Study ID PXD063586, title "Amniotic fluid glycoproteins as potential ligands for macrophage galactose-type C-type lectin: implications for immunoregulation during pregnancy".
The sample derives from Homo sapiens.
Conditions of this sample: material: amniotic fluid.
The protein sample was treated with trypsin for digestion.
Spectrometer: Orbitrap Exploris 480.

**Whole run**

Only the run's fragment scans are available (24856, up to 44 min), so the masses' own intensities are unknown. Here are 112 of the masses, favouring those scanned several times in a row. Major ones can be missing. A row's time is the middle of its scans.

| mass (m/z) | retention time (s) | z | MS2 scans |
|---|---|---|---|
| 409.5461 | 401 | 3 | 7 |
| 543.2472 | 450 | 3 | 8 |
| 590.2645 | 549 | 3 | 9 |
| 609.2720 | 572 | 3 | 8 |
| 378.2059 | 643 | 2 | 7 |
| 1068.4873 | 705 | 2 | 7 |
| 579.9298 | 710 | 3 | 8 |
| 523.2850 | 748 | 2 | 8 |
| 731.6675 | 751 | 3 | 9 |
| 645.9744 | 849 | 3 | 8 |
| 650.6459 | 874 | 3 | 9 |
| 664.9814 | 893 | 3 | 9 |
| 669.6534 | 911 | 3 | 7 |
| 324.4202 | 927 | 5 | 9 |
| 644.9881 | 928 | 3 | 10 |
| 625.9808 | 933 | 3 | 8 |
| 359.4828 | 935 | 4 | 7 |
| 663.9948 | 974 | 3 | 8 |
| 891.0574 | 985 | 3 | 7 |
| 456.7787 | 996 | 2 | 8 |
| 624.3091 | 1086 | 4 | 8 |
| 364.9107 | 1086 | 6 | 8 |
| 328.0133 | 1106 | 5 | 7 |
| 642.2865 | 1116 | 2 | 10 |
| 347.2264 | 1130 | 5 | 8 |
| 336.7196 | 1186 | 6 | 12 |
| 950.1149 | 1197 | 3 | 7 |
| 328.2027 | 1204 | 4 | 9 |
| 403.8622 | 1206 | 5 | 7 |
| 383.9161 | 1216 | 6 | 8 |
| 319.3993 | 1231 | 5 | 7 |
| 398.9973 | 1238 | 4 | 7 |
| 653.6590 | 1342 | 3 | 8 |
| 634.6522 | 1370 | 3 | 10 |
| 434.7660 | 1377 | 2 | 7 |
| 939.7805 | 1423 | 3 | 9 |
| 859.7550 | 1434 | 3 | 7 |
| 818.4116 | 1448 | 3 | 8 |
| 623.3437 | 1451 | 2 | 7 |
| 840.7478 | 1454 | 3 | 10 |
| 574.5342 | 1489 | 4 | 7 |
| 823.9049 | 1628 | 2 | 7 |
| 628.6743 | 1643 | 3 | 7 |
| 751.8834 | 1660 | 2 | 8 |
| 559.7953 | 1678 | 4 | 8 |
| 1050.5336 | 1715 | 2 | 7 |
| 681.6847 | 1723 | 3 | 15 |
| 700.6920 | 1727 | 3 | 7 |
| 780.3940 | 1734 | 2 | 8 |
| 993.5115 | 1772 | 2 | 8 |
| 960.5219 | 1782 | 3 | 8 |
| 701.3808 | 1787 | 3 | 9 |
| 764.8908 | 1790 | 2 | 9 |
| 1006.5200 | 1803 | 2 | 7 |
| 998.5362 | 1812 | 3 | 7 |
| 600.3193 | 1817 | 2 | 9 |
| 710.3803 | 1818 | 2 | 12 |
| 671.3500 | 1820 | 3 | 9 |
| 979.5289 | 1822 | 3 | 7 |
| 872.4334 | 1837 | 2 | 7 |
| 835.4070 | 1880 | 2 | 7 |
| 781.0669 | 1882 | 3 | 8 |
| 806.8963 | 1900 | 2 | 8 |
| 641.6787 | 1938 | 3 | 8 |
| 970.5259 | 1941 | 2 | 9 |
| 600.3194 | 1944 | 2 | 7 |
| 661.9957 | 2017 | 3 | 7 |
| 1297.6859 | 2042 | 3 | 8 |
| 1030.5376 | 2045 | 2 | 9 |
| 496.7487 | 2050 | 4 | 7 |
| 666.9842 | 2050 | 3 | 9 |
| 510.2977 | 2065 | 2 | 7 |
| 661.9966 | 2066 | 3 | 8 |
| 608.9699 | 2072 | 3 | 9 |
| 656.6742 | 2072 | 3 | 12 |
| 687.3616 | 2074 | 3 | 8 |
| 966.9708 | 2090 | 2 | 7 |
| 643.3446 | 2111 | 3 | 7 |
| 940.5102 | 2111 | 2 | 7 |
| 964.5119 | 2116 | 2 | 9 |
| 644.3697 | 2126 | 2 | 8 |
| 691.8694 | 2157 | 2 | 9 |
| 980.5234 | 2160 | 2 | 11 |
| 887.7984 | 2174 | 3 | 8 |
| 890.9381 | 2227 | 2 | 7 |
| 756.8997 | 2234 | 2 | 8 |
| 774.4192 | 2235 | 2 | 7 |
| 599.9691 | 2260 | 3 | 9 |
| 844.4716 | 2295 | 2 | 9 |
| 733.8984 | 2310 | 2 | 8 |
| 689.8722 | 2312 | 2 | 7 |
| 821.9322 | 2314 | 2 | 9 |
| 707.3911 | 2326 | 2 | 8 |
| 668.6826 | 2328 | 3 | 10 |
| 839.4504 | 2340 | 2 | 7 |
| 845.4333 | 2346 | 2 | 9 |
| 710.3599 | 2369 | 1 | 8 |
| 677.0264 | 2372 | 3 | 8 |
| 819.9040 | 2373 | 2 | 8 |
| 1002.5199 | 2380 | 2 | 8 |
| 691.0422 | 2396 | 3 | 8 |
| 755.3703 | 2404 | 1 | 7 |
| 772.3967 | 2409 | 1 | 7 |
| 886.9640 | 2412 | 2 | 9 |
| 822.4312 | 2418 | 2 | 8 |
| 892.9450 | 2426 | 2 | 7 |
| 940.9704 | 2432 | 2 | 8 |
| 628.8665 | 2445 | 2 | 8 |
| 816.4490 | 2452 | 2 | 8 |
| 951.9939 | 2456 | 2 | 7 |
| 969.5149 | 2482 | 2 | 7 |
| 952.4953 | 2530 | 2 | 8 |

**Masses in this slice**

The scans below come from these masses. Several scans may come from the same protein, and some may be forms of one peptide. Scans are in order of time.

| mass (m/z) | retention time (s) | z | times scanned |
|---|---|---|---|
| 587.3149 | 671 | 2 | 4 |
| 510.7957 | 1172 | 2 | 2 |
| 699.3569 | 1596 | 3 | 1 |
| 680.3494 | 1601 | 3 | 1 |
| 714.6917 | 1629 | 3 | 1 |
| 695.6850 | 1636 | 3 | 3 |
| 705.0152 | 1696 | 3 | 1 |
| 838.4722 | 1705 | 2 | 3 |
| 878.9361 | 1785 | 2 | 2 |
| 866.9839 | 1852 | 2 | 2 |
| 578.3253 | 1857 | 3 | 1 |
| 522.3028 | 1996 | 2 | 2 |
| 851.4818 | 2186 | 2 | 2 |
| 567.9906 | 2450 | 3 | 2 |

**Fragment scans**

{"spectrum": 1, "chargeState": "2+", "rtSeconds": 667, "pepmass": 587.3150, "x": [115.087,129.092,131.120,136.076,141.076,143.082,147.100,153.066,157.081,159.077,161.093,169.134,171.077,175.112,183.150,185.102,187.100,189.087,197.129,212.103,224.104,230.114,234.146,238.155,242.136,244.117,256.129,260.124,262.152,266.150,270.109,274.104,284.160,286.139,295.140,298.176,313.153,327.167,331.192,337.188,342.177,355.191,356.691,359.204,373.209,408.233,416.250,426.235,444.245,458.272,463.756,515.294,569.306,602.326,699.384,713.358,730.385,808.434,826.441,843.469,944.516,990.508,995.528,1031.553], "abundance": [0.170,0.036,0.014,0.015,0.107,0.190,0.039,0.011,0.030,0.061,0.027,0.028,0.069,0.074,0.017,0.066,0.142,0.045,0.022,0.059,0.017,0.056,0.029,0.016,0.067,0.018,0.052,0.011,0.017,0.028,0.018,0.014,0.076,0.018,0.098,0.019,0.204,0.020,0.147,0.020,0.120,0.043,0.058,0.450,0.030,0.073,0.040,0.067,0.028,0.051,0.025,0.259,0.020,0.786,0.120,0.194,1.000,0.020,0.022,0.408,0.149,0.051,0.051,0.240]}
Ranked matches:
#1 AASTLQSGVPSR, probability 0.99
Identified fragments: a2 at 115.087, b2 at 143.082, int AS at 159.077, int ST-CO at 161.093, int VP-CO at 169.134, int ST-H2O at 171.077, int ST at 189.087, int VP at 197.129, b3-H2O at 212.103, b3 at 230.114, int AST at 260.124, y2 at 262.152, int VPS-H2O at 266.150, int VPS at 284.160, b4-H2O at 313.153, y3-NH3 at 342.177, y7-H2O(2+) at 356.691, y3 at 359.204, int ASTL at 373.209, a5 at 416.250, b5-H2O at 426.235, b5 at 444.245, y4 at 458.272, y9-H2O(2+) at 463.756, y5 at 515.294, y6 at 602.326, y7-NH3 at 713.358, y7 at 730.385, y8-NH3 at 826.441, y8 at 843.469, y9 at 944.516, y10 at 1031.553

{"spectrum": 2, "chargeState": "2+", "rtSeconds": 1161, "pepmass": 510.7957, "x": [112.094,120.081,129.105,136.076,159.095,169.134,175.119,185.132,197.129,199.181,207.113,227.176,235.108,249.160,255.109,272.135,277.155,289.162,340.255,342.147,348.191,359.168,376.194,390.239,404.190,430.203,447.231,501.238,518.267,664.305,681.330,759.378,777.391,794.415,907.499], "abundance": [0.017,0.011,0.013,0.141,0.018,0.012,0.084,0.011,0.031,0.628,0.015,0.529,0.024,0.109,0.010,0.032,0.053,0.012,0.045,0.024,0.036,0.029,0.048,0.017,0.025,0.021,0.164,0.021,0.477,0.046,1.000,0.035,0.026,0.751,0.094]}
Ranked matches: not identified

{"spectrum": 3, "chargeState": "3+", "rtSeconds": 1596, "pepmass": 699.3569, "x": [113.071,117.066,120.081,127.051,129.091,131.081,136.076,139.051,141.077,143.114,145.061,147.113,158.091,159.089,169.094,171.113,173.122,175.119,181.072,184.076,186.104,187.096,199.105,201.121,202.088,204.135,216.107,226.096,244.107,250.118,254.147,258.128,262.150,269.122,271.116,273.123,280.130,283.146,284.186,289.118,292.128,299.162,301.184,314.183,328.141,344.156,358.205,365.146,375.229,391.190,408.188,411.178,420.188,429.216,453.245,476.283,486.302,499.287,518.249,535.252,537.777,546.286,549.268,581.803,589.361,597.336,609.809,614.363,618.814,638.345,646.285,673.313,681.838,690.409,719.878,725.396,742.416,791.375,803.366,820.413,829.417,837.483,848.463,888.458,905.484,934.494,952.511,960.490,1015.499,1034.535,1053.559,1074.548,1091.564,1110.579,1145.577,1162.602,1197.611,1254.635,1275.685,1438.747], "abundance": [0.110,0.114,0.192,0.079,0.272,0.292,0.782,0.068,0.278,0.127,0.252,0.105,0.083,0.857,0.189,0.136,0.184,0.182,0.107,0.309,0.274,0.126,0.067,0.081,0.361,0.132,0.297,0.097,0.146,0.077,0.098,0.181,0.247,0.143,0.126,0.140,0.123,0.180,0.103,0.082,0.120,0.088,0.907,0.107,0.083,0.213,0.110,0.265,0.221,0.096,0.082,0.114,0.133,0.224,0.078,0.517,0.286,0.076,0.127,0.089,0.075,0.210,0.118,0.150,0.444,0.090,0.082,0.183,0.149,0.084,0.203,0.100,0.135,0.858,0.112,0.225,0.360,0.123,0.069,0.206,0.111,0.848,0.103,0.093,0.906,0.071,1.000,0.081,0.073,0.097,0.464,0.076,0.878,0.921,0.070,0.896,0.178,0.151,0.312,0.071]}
Ranked matches:
#1 ASQGISNYLAWYQQK[+57.0215]PGK, probability 0.75
#2 something else, probability 0.25
Identified fragments: a2 at 131.081, Imm-Y at 136.076, y1 at 147.113, Imm-W at 159.089, y2 at 204.135, b3-H2O at 269.122, y3 at 301.184, b4 at 344.156, int SNY at 365.146, int YQQ at 420.188, y7(2+) at 453.245, y4 at 486.302, y8-NH3(2+) at 537.777, y8(2+) at 546.286, y9(2+) at 581.803, y5-NH3 at 597.336, y5 at 614.363, y10(2+) at 638.345, y11(2+) at 719.878, y6-NH3 at 725.396, y6 at 742.416, b8-H2O at 803.366, y13(2+) at 820.413, y7-NH3 at 888.458, y7 at 905.484, y16-H2O(2+) at 960.490, y8 at 1091.564, y9-NH3 at 1145.577, y9 at 1162.602, y10 at 1275.685, y11 at 1438.747

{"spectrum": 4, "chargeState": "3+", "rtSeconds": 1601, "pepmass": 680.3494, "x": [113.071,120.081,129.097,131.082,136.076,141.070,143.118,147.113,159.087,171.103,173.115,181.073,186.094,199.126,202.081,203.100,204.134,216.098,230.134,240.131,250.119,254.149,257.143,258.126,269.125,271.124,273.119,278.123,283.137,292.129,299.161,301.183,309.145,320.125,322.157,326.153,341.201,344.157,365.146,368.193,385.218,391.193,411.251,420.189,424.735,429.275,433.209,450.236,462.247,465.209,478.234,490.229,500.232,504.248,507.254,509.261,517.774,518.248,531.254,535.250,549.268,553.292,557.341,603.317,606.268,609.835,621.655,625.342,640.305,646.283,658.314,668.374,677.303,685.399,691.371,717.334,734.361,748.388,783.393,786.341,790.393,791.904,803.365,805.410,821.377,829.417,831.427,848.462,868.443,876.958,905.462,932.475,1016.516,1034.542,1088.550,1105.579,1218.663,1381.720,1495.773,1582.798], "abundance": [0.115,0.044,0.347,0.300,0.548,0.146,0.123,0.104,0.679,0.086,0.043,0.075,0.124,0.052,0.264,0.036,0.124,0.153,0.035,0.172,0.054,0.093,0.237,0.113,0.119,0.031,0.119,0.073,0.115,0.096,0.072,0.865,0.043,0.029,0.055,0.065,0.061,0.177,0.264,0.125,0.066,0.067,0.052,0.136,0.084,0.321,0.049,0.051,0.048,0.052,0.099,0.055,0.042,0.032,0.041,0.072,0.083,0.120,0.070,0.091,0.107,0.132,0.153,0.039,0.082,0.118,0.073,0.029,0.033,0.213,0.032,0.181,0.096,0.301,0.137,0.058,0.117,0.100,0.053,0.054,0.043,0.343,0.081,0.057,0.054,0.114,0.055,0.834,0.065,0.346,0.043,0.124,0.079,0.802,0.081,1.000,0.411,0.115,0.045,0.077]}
Ranked matches:
#1 ASQGISNYLAWYQQKPGK, probability 0.99
Identified fragments: a2 at 131.082, Imm-Y at 136.076, y1 at 147.113, int SN at 202.081, y2 at 204.134, int SQ at 216.098, int AW at 258.126, b3-H2O at 269.125, int SQG at 273.119, int YQ at 292.129, y3 at 301.183, b4 at 344.157, int SNY at 365.146, int QQK at 385.218, int YQQ at 420.189, y7(2+) at 424.735, y8-NH3(2+) at 509.261, y8(2+) at 517.774, y9(2+) at 553.292, y5 at 557.341, int WYQQ at 606.268, y10(2+) at 609.835, b7-H2O at 640.305, b7 at 658.314, y6-NH3 at 668.374, y6 at 685.399, y11(2+) at 691.371, y12(2+) at 748.388, y13-NH3(2+) at 783.393, y13(2+) at 791.904, b8-H2O at 803.365, b8 at 821.377, y7 at 848.462, y15-NH3(2+) at 868.443, y15(2+) at 876.958, y16-NH3(2+) at 932.475, y8 at 1034.542, y9-NH3 at 1088.550, y9 at 1105.579, y10 at 1218.663, y11 at 1381.720, y12 at 1495.773, y13 at 1582.798

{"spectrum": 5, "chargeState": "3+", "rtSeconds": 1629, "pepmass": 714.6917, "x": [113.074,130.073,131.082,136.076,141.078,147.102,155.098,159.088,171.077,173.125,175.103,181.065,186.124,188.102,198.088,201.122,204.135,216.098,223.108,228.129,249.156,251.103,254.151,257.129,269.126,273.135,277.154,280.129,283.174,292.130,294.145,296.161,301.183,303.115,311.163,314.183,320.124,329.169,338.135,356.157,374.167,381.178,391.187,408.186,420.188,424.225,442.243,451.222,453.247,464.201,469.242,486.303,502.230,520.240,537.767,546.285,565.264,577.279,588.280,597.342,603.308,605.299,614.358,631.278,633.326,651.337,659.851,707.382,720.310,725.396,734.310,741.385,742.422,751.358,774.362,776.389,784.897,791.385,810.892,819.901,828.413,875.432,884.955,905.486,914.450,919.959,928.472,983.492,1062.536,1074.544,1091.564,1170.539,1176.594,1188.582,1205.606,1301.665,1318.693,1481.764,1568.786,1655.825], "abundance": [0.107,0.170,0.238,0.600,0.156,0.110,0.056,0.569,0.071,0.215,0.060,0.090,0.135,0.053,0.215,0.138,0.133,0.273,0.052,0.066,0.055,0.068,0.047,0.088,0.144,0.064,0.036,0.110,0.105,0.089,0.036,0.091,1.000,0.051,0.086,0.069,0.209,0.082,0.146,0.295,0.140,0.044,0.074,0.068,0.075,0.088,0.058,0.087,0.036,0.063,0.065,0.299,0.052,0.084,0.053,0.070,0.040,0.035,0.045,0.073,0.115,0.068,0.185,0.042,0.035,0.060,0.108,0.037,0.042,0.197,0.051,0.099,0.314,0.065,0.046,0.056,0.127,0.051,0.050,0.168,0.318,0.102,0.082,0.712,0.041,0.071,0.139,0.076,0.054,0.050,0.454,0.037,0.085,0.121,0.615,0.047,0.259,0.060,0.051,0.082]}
Ranked matches:
#1 ASQSISSYLNWYQQK[+57.0215]PGK, probability 0.75
#2 something else, probability 0.25
Identified fragments: a2 at 131.082, Imm-Y at 136.076, y2-H2O at 186.124, int SQ-CO at 188.102, int SQ-H2O at 198.088, int SI at 201.122, y2 at 204.135, int SQ at 216.098, int SY-CO at 223.108, int SY at 251.103, b3-H2O at 269.126, int YL at 277.154, y3-H2O at 283.174, int YQ at 292.130, int QK[+57.0215] at 314.183, int SSY-H2O at 320.124, int SSY at 338.135, b4-H2O at 356.157, b4 at 374.167, int YQQ at 420.188, int QQK[+57.0215] at 442.243, int ISSY at 451.222, y7(2+) at 453.247, b5-H2O at 469.242, y4 at 486.303, y8-NH3(2+) at 537.767, y8(2+) at 546.285, int YLNW at 577.279, y5-NH3 at 597.342, y9(2+) at 603.308, y5 at 614.358, y10-NH3(2+) at 651.337, y10(2+) at 659.851, y6-NH3 at 725.396, y11(2+) at 741.385, y6 at 742.422, y12-NH3(2+) at 776.389, y12(2+) at 784.897, y13-NH3(2+) at 819.901, y13(2+) at 828.413, y14(2+) at 884.955, y7 at 905.486, y15-NH3(2+) at 919.959, y15(2+) at 928.472, y16-H2O(2+) at 983.492, y8-NH3 at 1074.544, y8 at 1091.564, y9-NH3 at 1188.582, y9 at 1205.606, y10-NH3 at 1301.665, y10 at 1318.693, y11 at 1481.764, y12 at 1568.786, y13 at 1655.825

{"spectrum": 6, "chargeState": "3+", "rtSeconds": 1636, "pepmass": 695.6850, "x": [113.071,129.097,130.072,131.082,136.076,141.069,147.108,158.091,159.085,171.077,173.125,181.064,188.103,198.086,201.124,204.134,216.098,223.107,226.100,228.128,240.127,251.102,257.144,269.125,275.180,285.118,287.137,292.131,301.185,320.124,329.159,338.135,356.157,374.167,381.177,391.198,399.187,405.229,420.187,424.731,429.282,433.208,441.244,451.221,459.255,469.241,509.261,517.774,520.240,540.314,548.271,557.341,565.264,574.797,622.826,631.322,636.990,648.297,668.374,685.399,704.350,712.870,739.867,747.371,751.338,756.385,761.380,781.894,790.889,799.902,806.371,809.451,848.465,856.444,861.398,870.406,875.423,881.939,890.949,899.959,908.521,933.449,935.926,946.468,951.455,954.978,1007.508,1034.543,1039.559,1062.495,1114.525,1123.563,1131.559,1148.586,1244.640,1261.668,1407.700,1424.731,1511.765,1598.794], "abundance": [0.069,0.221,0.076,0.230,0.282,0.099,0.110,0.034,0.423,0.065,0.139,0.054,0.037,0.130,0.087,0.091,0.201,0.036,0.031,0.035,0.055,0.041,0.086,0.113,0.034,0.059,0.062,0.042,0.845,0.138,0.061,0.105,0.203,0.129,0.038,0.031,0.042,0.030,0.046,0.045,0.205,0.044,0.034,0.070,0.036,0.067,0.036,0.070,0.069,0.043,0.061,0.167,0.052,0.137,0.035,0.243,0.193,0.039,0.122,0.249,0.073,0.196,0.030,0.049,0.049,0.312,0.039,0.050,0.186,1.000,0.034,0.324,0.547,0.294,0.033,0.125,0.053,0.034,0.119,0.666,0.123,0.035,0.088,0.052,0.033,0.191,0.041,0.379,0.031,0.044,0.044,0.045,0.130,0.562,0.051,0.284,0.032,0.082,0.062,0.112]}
Ranked matches:
#1 ASQSISSYLNWYQQKPGK, probability 0.99
Identified fragments: a2 at 131.082, Imm-Y at 136.076, int SQ-CO at 188.103, int SQ-H2O at 198.086, int SI at 201.124, y2 at 204.134, int SQ at 216.098, int SY-CO at 223.107, int SY at 251.102, b3-H2O at 269.125, b3 at 287.137, int YQ at 292.131, y3 at 301.185, int SSY-H2O at 320.124, int SSY at 338.135, b4-H2O at 356.157, b4 at 374.167, int YLN at 391.198, int YQQ at 420.187, y7(2+) at 424.731, y4 at 429.282, int ISSY at 451.221, b5-H2O at 469.241, y8-NH3(2+) at 509.261, y8(2+) at 517.774, y5-NH3 at 540.314, y5 at 557.341, y9(2+) at 574.797, y10-NH3(2+) at 622.826, y6-NH3 at 668.374, y6 at 685.399, y11-NH3(2+) at 704.350, y11(2+) at 712.870, y12(2+) at 756.385, y13-H2O(2+) at 790.889, y13(2+) at 799.902, b8-H2O at 806.371, y7 at 848.465, y14(2+) at 856.444, y15-H2O(2+) at 890.949, y15(2+) at 899.959, y16-H2O(2+) at 954.978, y17(2+) at 1007.508, y8 at 1034.543, y9-NH3 at 1131.559, y9 at 1148.586, y10-NH3 at 1244.640, y10 at 1261.668, y11-NH3 at 1407.700, y11 at 1424.731, y12 at 1511.765, y13 at 1598.794

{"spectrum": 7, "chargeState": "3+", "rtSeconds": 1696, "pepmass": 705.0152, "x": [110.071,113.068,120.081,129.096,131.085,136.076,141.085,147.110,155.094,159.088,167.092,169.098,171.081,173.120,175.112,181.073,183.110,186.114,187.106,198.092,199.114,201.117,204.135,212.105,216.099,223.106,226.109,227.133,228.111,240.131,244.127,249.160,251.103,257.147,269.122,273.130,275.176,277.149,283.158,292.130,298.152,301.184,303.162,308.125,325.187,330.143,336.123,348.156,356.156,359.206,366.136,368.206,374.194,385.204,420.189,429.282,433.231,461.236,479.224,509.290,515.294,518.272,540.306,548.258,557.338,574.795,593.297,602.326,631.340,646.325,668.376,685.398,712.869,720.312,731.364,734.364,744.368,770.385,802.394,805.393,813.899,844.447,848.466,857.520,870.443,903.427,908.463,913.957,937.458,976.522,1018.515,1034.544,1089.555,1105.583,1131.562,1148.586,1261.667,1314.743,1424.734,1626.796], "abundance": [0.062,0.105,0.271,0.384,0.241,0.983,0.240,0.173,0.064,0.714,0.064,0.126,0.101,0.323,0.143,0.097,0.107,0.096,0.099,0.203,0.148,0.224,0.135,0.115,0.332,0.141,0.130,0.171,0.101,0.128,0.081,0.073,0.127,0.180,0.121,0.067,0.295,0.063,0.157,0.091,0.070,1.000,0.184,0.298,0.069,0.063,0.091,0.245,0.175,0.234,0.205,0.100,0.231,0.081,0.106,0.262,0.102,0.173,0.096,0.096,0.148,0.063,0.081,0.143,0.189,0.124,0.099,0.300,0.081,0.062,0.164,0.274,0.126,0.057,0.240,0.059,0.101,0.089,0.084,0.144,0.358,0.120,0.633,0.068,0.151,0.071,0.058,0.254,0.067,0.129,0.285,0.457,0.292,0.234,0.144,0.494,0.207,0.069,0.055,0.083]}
Relative to scan 6, this peptide measures about 27.99 Da heavier. Recurring here: scan 6's y6, y7, y8, y9, y9(2+), y10, y11 and y11(2+). Moved by the same mass, divided by the ion's charge: scan 6's y12(2+) to 770.385, y13 to 1626.796, y13(2+) to 813.899, y14(2+) to 870.443, y15(2+) to 913.957.
Ranked matches:
#1 ASQSISS[+27.9949]YLNWYQQKPGK, probability 0.85
#2 ASQSIS[+27.9949]SYLNWYQQKPGK, probability 0.05
These differ only in where the modification sits.
Identified fragments (best match): Imm-Y at 136.076, y1 at 147.110, y2-NH3 at 187.106, y2 at 204.135, b3-H2O at 269.122, y3 at 301.184, b4-H2O at 356.156, int YQQ at 420.189, y4 at 429.282, y5 at 557.338, y9(2+) at 574.795, y10(2+) at 631.340, y6-NH3 at 668.376, y6 at 685.398, y11(2+) at 712.869, y12(2+) at 770.385, y13-NH3(2+) at 805.393, y13(2+) at 813.899, y7 at 848.466, y14(2+) at 870.443, y15(2+) at 913.957, y8 at 1034.544, y9-NH3 at 1131.562, y9 at 1148.586, y10 at 1261.667, y11 at 1424.734, y13 at 1626.796

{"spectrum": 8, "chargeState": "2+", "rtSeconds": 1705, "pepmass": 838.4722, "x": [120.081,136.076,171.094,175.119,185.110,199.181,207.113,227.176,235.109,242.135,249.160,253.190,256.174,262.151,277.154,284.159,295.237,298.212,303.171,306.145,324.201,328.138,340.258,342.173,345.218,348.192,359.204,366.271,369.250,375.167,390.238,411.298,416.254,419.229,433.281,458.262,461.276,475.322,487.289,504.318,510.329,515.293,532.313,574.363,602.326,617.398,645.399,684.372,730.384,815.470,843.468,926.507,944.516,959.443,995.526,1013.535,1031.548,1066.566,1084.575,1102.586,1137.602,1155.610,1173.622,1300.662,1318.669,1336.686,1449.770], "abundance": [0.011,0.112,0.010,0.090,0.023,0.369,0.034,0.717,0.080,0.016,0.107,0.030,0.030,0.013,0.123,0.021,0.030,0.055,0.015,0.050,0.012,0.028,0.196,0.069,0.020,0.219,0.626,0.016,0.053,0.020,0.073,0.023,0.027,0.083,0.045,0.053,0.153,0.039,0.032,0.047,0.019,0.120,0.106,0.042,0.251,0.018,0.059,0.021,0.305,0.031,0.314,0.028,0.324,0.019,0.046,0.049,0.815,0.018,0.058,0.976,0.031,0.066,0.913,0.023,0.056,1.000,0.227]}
Against scan 1, this peptide measures about 502.31 Da heavier. Shared peaks include scan 1's y2, y3, y5, y6, y7, y8, y9 and y10. Shifted by that mass: scan 1's b2 to 645.399 (b6 here).
Ranked matches:
#1 LLIYAASTLQSGVPSR, probability 0.99
Identified fragments: Imm-Y at 136.076, y1 at 175.119, a2 at 199.181, int YA-CO at 207.113, b2 at 227.176, int YA at 235.109, int IY-CO at 249.160, y2 at 262.151, int IY at 277.154, int VPS at 284.159, int YAA at 306.145, b3 at 340.258, y3-NH3 at 342.173, int IYA at 348.192, y3 at 359.204, int LIY at 390.238, int IYAA at 419.229, int LIYA at 461.276, y5 at 515.293, b5 at 574.363, y6 at 602.326, a6 at 617.398, b6 at 645.399, y7 at 730.384, b8-H2O at 815.470, y8 at 843.468, y9-H2O at 926.507, y9 at 944.516, y10-H2O at 1013.535, y10 at 1031.548, y11-H2O at 1084.575, y11 at 1102.586, y12-H2O at 1155.610, y12 at 1173.622, y13-H2O at 1318.669, y13 at 1336.686, y14 at 1449.770

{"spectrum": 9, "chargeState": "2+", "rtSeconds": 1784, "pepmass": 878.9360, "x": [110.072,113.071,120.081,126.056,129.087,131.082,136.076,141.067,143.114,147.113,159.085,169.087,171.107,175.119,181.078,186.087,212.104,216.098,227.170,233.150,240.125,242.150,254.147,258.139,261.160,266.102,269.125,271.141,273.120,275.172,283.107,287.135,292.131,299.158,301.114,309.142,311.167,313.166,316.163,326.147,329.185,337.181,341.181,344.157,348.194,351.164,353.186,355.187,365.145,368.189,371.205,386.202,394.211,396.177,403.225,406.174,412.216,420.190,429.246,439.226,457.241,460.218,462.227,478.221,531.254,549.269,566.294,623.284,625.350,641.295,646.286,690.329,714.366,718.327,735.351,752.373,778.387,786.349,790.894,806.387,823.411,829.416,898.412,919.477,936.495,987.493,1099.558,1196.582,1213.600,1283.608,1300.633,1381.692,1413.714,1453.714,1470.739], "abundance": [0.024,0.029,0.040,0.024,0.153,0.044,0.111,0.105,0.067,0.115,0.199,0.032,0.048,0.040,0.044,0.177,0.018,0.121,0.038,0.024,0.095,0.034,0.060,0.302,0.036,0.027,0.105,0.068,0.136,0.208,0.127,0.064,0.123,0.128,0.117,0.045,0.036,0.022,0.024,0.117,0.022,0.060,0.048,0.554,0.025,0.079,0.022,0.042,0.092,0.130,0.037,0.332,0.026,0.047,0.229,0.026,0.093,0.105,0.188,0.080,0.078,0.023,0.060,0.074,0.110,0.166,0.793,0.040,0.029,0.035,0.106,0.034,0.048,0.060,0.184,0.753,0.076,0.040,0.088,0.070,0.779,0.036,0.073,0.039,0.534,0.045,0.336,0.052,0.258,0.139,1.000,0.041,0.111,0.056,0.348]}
Compared with scan 4, this peptide measures about 282.17 Da lighter. Recurring here: that scan's b4 and y1. Shifted by that mass: scan 4's y5 to 275.172 (y2 here), y7 to 566.294 (y4 here), y8 to 752.373 (y5 here), y9 to 823.411 (y6 here), y10 to 936.495 (y7 here).
Ranked matches:
#1 ASQGISNYLAWYQQK, probability 0.99
Identified fragments: a2 at 131.082, Imm-Y at 136.076, b2-H2O at 141.067, y1 at 147.113, int QG at 186.087, int SQ at 216.098, b3-H2O at 269.125, int SQG at 273.120, y2 at 275.172, b3 at 287.135, int YQ at 292.131, a4 at 316.163, b4-H2O at 326.147, b4 at 344.157, int YLA at 348.194, int SNY at 365.145, int LAW at 371.205, y3-NH3 at 386.202, int YQQ at 420.190, a5 at 429.246, b5-H2O at 439.226, b5 at 457.241, y4-NH3 at 549.269, y4 at 566.294, b7-NH3 at 641.295, y5-NH3 at 735.351, y5 at 752.373, y13-H2O(2+) at 790.894, y6-NH3 at 806.387, y6 at 823.411, y7-NH3 at 919.477, y7 at 936.495, b10-H2O at 987.493, y8 at 1099.558, y9-NH3 at 1196.582, y9 at 1213.600, y10-NH3 at 1283.608, y10 at 1300.633, y11 at 1413.714, y12-NH3 at 1453.714, y12 at 1470.739

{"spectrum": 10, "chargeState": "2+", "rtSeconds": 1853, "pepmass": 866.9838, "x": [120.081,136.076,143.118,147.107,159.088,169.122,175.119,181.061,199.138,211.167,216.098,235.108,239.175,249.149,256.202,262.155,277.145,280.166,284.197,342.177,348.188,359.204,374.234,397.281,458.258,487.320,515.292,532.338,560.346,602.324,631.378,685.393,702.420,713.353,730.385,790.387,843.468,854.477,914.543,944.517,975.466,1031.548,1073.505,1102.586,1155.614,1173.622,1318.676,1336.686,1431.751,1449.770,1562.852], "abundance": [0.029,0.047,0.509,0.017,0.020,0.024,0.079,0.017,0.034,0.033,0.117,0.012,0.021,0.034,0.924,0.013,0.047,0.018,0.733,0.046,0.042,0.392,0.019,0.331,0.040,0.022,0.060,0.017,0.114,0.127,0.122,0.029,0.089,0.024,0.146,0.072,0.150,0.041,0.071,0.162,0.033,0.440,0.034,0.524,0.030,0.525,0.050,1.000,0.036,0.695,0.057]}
Relative to scan 8, the neutral mass is about 57.02 Da heavier. Shared peaks include scan 8's y7, y8, y9, y10, y11, y12, y13 and y14. Shifted by that mass: that scan's b2 to 284.197, b3 to 397.281, b5 to 631.378, b6 to 702.420.
Ranked matches:
#1 [+57.0215]-LLIYAASTLQSGVPSR, probability 0.75
#2 something else, probability 0.25
Identified fragments: Imm-Y at 136.076, a1 at 143.118, y1 at 175.119, int QS at 216.098, int YA at 235.108, a2 at 256.202, y2 at 262.155, b2 at 284.197, y3-NH3 at 342.177, y3 at 359.204, b3 at 397.281, y5 at 515.292, b4 at 560.346, y6 at 602.324, b5 at 631.378, b6 at 702.420, y7-NH3 at 713.353, y7 at 730.385, y8 at 843.468, y9 at 944.517, y10 at 1031.548, y11 at 1102.586, y12-H2O at 1155.614, y12 at 1173.622, y13-H2O at 1318.676, y13 at 1336.686, y14-H2O at 1431.751, y14 at 1449.770, y15 at 1562.852

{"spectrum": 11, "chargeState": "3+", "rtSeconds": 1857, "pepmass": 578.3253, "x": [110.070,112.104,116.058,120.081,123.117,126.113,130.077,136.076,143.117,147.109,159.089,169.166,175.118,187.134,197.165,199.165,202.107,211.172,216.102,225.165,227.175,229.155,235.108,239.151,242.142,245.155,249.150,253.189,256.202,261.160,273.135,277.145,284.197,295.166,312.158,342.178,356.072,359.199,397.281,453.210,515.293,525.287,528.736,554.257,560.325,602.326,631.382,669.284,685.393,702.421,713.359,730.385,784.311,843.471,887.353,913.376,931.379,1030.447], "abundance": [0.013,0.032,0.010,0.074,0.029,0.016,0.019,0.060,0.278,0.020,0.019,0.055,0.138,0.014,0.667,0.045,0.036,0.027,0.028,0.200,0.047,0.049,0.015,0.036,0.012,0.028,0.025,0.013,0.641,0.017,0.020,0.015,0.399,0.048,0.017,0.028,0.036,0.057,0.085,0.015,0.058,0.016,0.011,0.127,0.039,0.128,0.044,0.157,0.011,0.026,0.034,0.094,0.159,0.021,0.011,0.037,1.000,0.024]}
Relative to scan 8, this peptide measures about 57.02 Da heavier. Recurring here: scan 8's y1, y5, y6, y7 and y8. Moved by the same mass: scan 8's b2 to 284.197, b3 to 397.281, b5 to 631.382, b6 to 702.421.
Ranked matches:
#1 [+57.0215]-LLIYAASTLQSGVPSR, probability 0.70
#2 something else, probability 0.30
Identified fragments: Imm-Y at 136.076, a1 at 143.117, y1 at 175.118, a2 at 256.202, b2 at 284.197, y3-NH3 at 342.178, b3 at 397.281, y5 at 515.293, y6 at 602.326, b5 at 631.382, b6 at 702.421, y7-NH3 at 713.359, y7 at 730.385, y8 at 843.471

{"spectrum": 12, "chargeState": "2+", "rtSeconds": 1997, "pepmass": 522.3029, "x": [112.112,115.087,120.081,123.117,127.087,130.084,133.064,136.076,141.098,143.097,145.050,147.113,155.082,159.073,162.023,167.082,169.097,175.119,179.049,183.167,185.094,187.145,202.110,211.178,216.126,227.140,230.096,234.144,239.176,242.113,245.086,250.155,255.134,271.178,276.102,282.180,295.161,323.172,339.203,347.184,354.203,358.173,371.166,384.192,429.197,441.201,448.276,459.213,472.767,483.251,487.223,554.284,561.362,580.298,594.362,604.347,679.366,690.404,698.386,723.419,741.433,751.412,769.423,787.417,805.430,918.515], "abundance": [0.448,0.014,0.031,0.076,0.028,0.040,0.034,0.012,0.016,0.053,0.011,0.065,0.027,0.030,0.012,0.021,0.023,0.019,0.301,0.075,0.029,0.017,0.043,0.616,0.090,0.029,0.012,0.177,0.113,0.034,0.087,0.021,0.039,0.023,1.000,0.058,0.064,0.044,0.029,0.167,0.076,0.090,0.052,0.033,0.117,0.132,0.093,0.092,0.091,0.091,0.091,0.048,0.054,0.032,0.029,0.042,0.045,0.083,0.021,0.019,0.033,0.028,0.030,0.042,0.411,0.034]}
Ranked matches:
#1 [+26.0157]-VLDELTLSK, probability 0.85
#2 something else, probability 0.15
Identified fragments: y1 at 147.113, a2 at 211.178, y4-NH3(2+) at 216.126, y2 at 234.144, b2 at 239.176, b3 at 354.203, y4 at 448.276, int DELT at 459.213, y5 at 561.362, b6-H2O at 679.366, y6 at 690.404, y7-H2O at 787.417, y7 at 805.430, y8 at 918.515

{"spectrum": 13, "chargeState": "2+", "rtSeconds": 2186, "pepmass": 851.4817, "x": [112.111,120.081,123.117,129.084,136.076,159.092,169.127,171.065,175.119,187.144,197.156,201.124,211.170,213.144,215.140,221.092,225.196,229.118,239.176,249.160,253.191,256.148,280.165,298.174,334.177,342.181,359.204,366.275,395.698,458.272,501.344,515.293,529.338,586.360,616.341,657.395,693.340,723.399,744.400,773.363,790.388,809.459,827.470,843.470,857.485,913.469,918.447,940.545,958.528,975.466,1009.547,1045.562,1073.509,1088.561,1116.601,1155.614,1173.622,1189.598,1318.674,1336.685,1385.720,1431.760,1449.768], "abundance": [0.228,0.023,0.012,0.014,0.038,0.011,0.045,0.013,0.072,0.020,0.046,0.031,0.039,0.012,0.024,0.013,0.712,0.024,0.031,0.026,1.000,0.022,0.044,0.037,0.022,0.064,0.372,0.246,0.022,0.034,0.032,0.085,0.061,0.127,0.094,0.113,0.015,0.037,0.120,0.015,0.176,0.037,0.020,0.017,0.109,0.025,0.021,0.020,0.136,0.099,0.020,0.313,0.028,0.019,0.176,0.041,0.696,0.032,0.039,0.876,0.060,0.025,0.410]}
Against scan 8, this peptide measures about 26.02 Da heavier. Shared peaks include that scan's y1, y3, y5, y8, y12, y13 and y14. Shifted by that mass: scan 8's b2 to 253.191, b3 to 366.275.
Ranked matches:
#1 [+26.0157]-LLIYAASTLQSGVPSR, probability 0.80
#2 something else, probability 0.20
Identified fragments: a1 at 112.111, Imm-Y at 136.076, y1 at 175.119, int TL-CO at 187.144, int TL at 215.140, a2 at 225.196, b2 at 253.191, y3-NH3 at 342.181, y3 at 359.204, b3 at 366.275, y4 at 458.272, a4 at 501.344, y5 at 515.293, b4 at 529.338, y8 at 843.470, y12-H2O at 1155.614, y12 at 1173.622, y13-H2O at 1318.674, y13 at 1336.685, y14-H2O at 1431.760, y14 at 1449.768

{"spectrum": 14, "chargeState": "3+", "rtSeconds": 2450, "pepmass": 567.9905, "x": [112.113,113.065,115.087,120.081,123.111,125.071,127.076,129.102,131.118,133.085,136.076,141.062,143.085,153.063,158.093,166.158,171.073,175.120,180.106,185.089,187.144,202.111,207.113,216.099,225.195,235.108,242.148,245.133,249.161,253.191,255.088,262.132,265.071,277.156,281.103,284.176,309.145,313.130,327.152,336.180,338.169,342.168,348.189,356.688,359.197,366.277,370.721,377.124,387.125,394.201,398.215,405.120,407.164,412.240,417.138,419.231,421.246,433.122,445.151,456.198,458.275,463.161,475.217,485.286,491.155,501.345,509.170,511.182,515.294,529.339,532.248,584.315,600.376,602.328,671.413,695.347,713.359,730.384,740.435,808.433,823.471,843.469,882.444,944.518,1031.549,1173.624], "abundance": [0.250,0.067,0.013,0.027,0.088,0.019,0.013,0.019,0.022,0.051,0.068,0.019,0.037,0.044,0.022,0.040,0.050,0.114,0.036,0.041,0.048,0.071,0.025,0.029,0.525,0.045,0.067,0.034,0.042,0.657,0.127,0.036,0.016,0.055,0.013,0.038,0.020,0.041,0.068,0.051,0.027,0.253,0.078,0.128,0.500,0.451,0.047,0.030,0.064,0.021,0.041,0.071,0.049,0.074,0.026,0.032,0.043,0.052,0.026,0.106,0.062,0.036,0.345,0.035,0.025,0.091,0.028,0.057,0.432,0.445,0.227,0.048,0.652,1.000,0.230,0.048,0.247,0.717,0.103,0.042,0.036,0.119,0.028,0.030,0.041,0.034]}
Compared with scan 8, this peptide measures about 26.02 Da heavier. Shared peaks include that scan's y1, y5, y6, y7, y8, y9, y10 and y12. Shifted by that mass: that scan's b2 to 253.191, b3 to 366.277, b5 to 600.376, b6 to 671.413.
Ranked matches:
#1 [+26.0157]-LLIYAASTLQSGVPSR, probability 0.90
Identified fragments: a1 at 112.113, Imm-Y at 136.076, y1-NH3 at 158.093, y1 at 175.120, y3(2+) at 180.106, int YA-CO at 207.113, int QS at 216.099, a2 at 225.195, int YA at 235.108, int LQ at 242.148, int IY-CO at 249.161, b2 at 253.191, int IY at 277.156, int IYA at 348.189, y7-H2O(2+) at 356.688, b3 at 366.277, int IYAA at 419.231, y4 at 458.275, a4 at 501.345, y5 at 515.294, b4 at 529.339, y6-H2O at 584.315, b5 at 600.376, y6 at 602.328, b6 at 671.413, y7-NH3 at 713.359, y7 at 730.384, b7-H2O at 740.435, y8 at 843.469, y9 at 944.518, y10 at 1031.549, y12 at 1173.624

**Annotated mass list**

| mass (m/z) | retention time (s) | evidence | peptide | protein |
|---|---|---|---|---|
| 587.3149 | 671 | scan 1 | AASTLQSGVPSR | IGKV1-27 (or a close relative) |
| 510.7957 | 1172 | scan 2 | unlabelled | - |
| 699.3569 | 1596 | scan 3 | ASQGISNYLAWYQQK[+57.0215]PGK (uncertain) | IGKV1-27, if the peptide is right |
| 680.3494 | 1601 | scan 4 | ASQGISNYLAWYQQKPGK | IGKV1-27 |
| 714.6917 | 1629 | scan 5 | ASQSISSYLNWYQQK[+57.0215]PGK (uncertain) | IGKV1-39, if the peptide is right |
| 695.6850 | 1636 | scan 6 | ASQSISSYLNWYQQKPGK | IGKV1-39 |
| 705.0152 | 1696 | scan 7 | ASQSISS[+27.9949]YLNWYQQKPGK (site uncertain) | IGKV1-39 |
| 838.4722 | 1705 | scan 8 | LLIYAASTLQSGVPSR | IGKV1-27 (or a close relative) |
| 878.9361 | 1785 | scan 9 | ASQGISNYLAWYQQK | IGKV1-27 |
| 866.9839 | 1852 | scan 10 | [+57.0215]-LLIYAASTLQSGVPSR (uncertain) | IGKV1-27 (or a close relative), if the peptide is right |
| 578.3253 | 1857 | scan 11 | [+57.0215]-LLIYAASTLQSGVPSR (uncertain) | IGKV1-27 (or a close relative), if the peptide is right |
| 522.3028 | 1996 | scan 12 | [+26.0157]-VLDELTLSK | KRT13 (or a close relative), a contaminant |
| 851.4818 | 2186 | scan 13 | [+26.0157]-LLIYAASTLQSGVPSR (uncertain) | IGKV1-27 (or a close relative), if the peptide is right |
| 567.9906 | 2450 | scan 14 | [+26.0157]-LLIYAASTLQSGVPSR | IGKV1-27 (or a close relative) |

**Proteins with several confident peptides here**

- Scans 1, 4, 8, 9 and 14: 4 peptides of Immunoglobulin kappa variable 1-27 (IGKV1-27, A0A075B6S5). These scans cover residues 47-64 and 68-83 of its 117 residues. 2 of the peptides could also come from a close relative. Scans 3, 10, 11 and 13 may belong here too.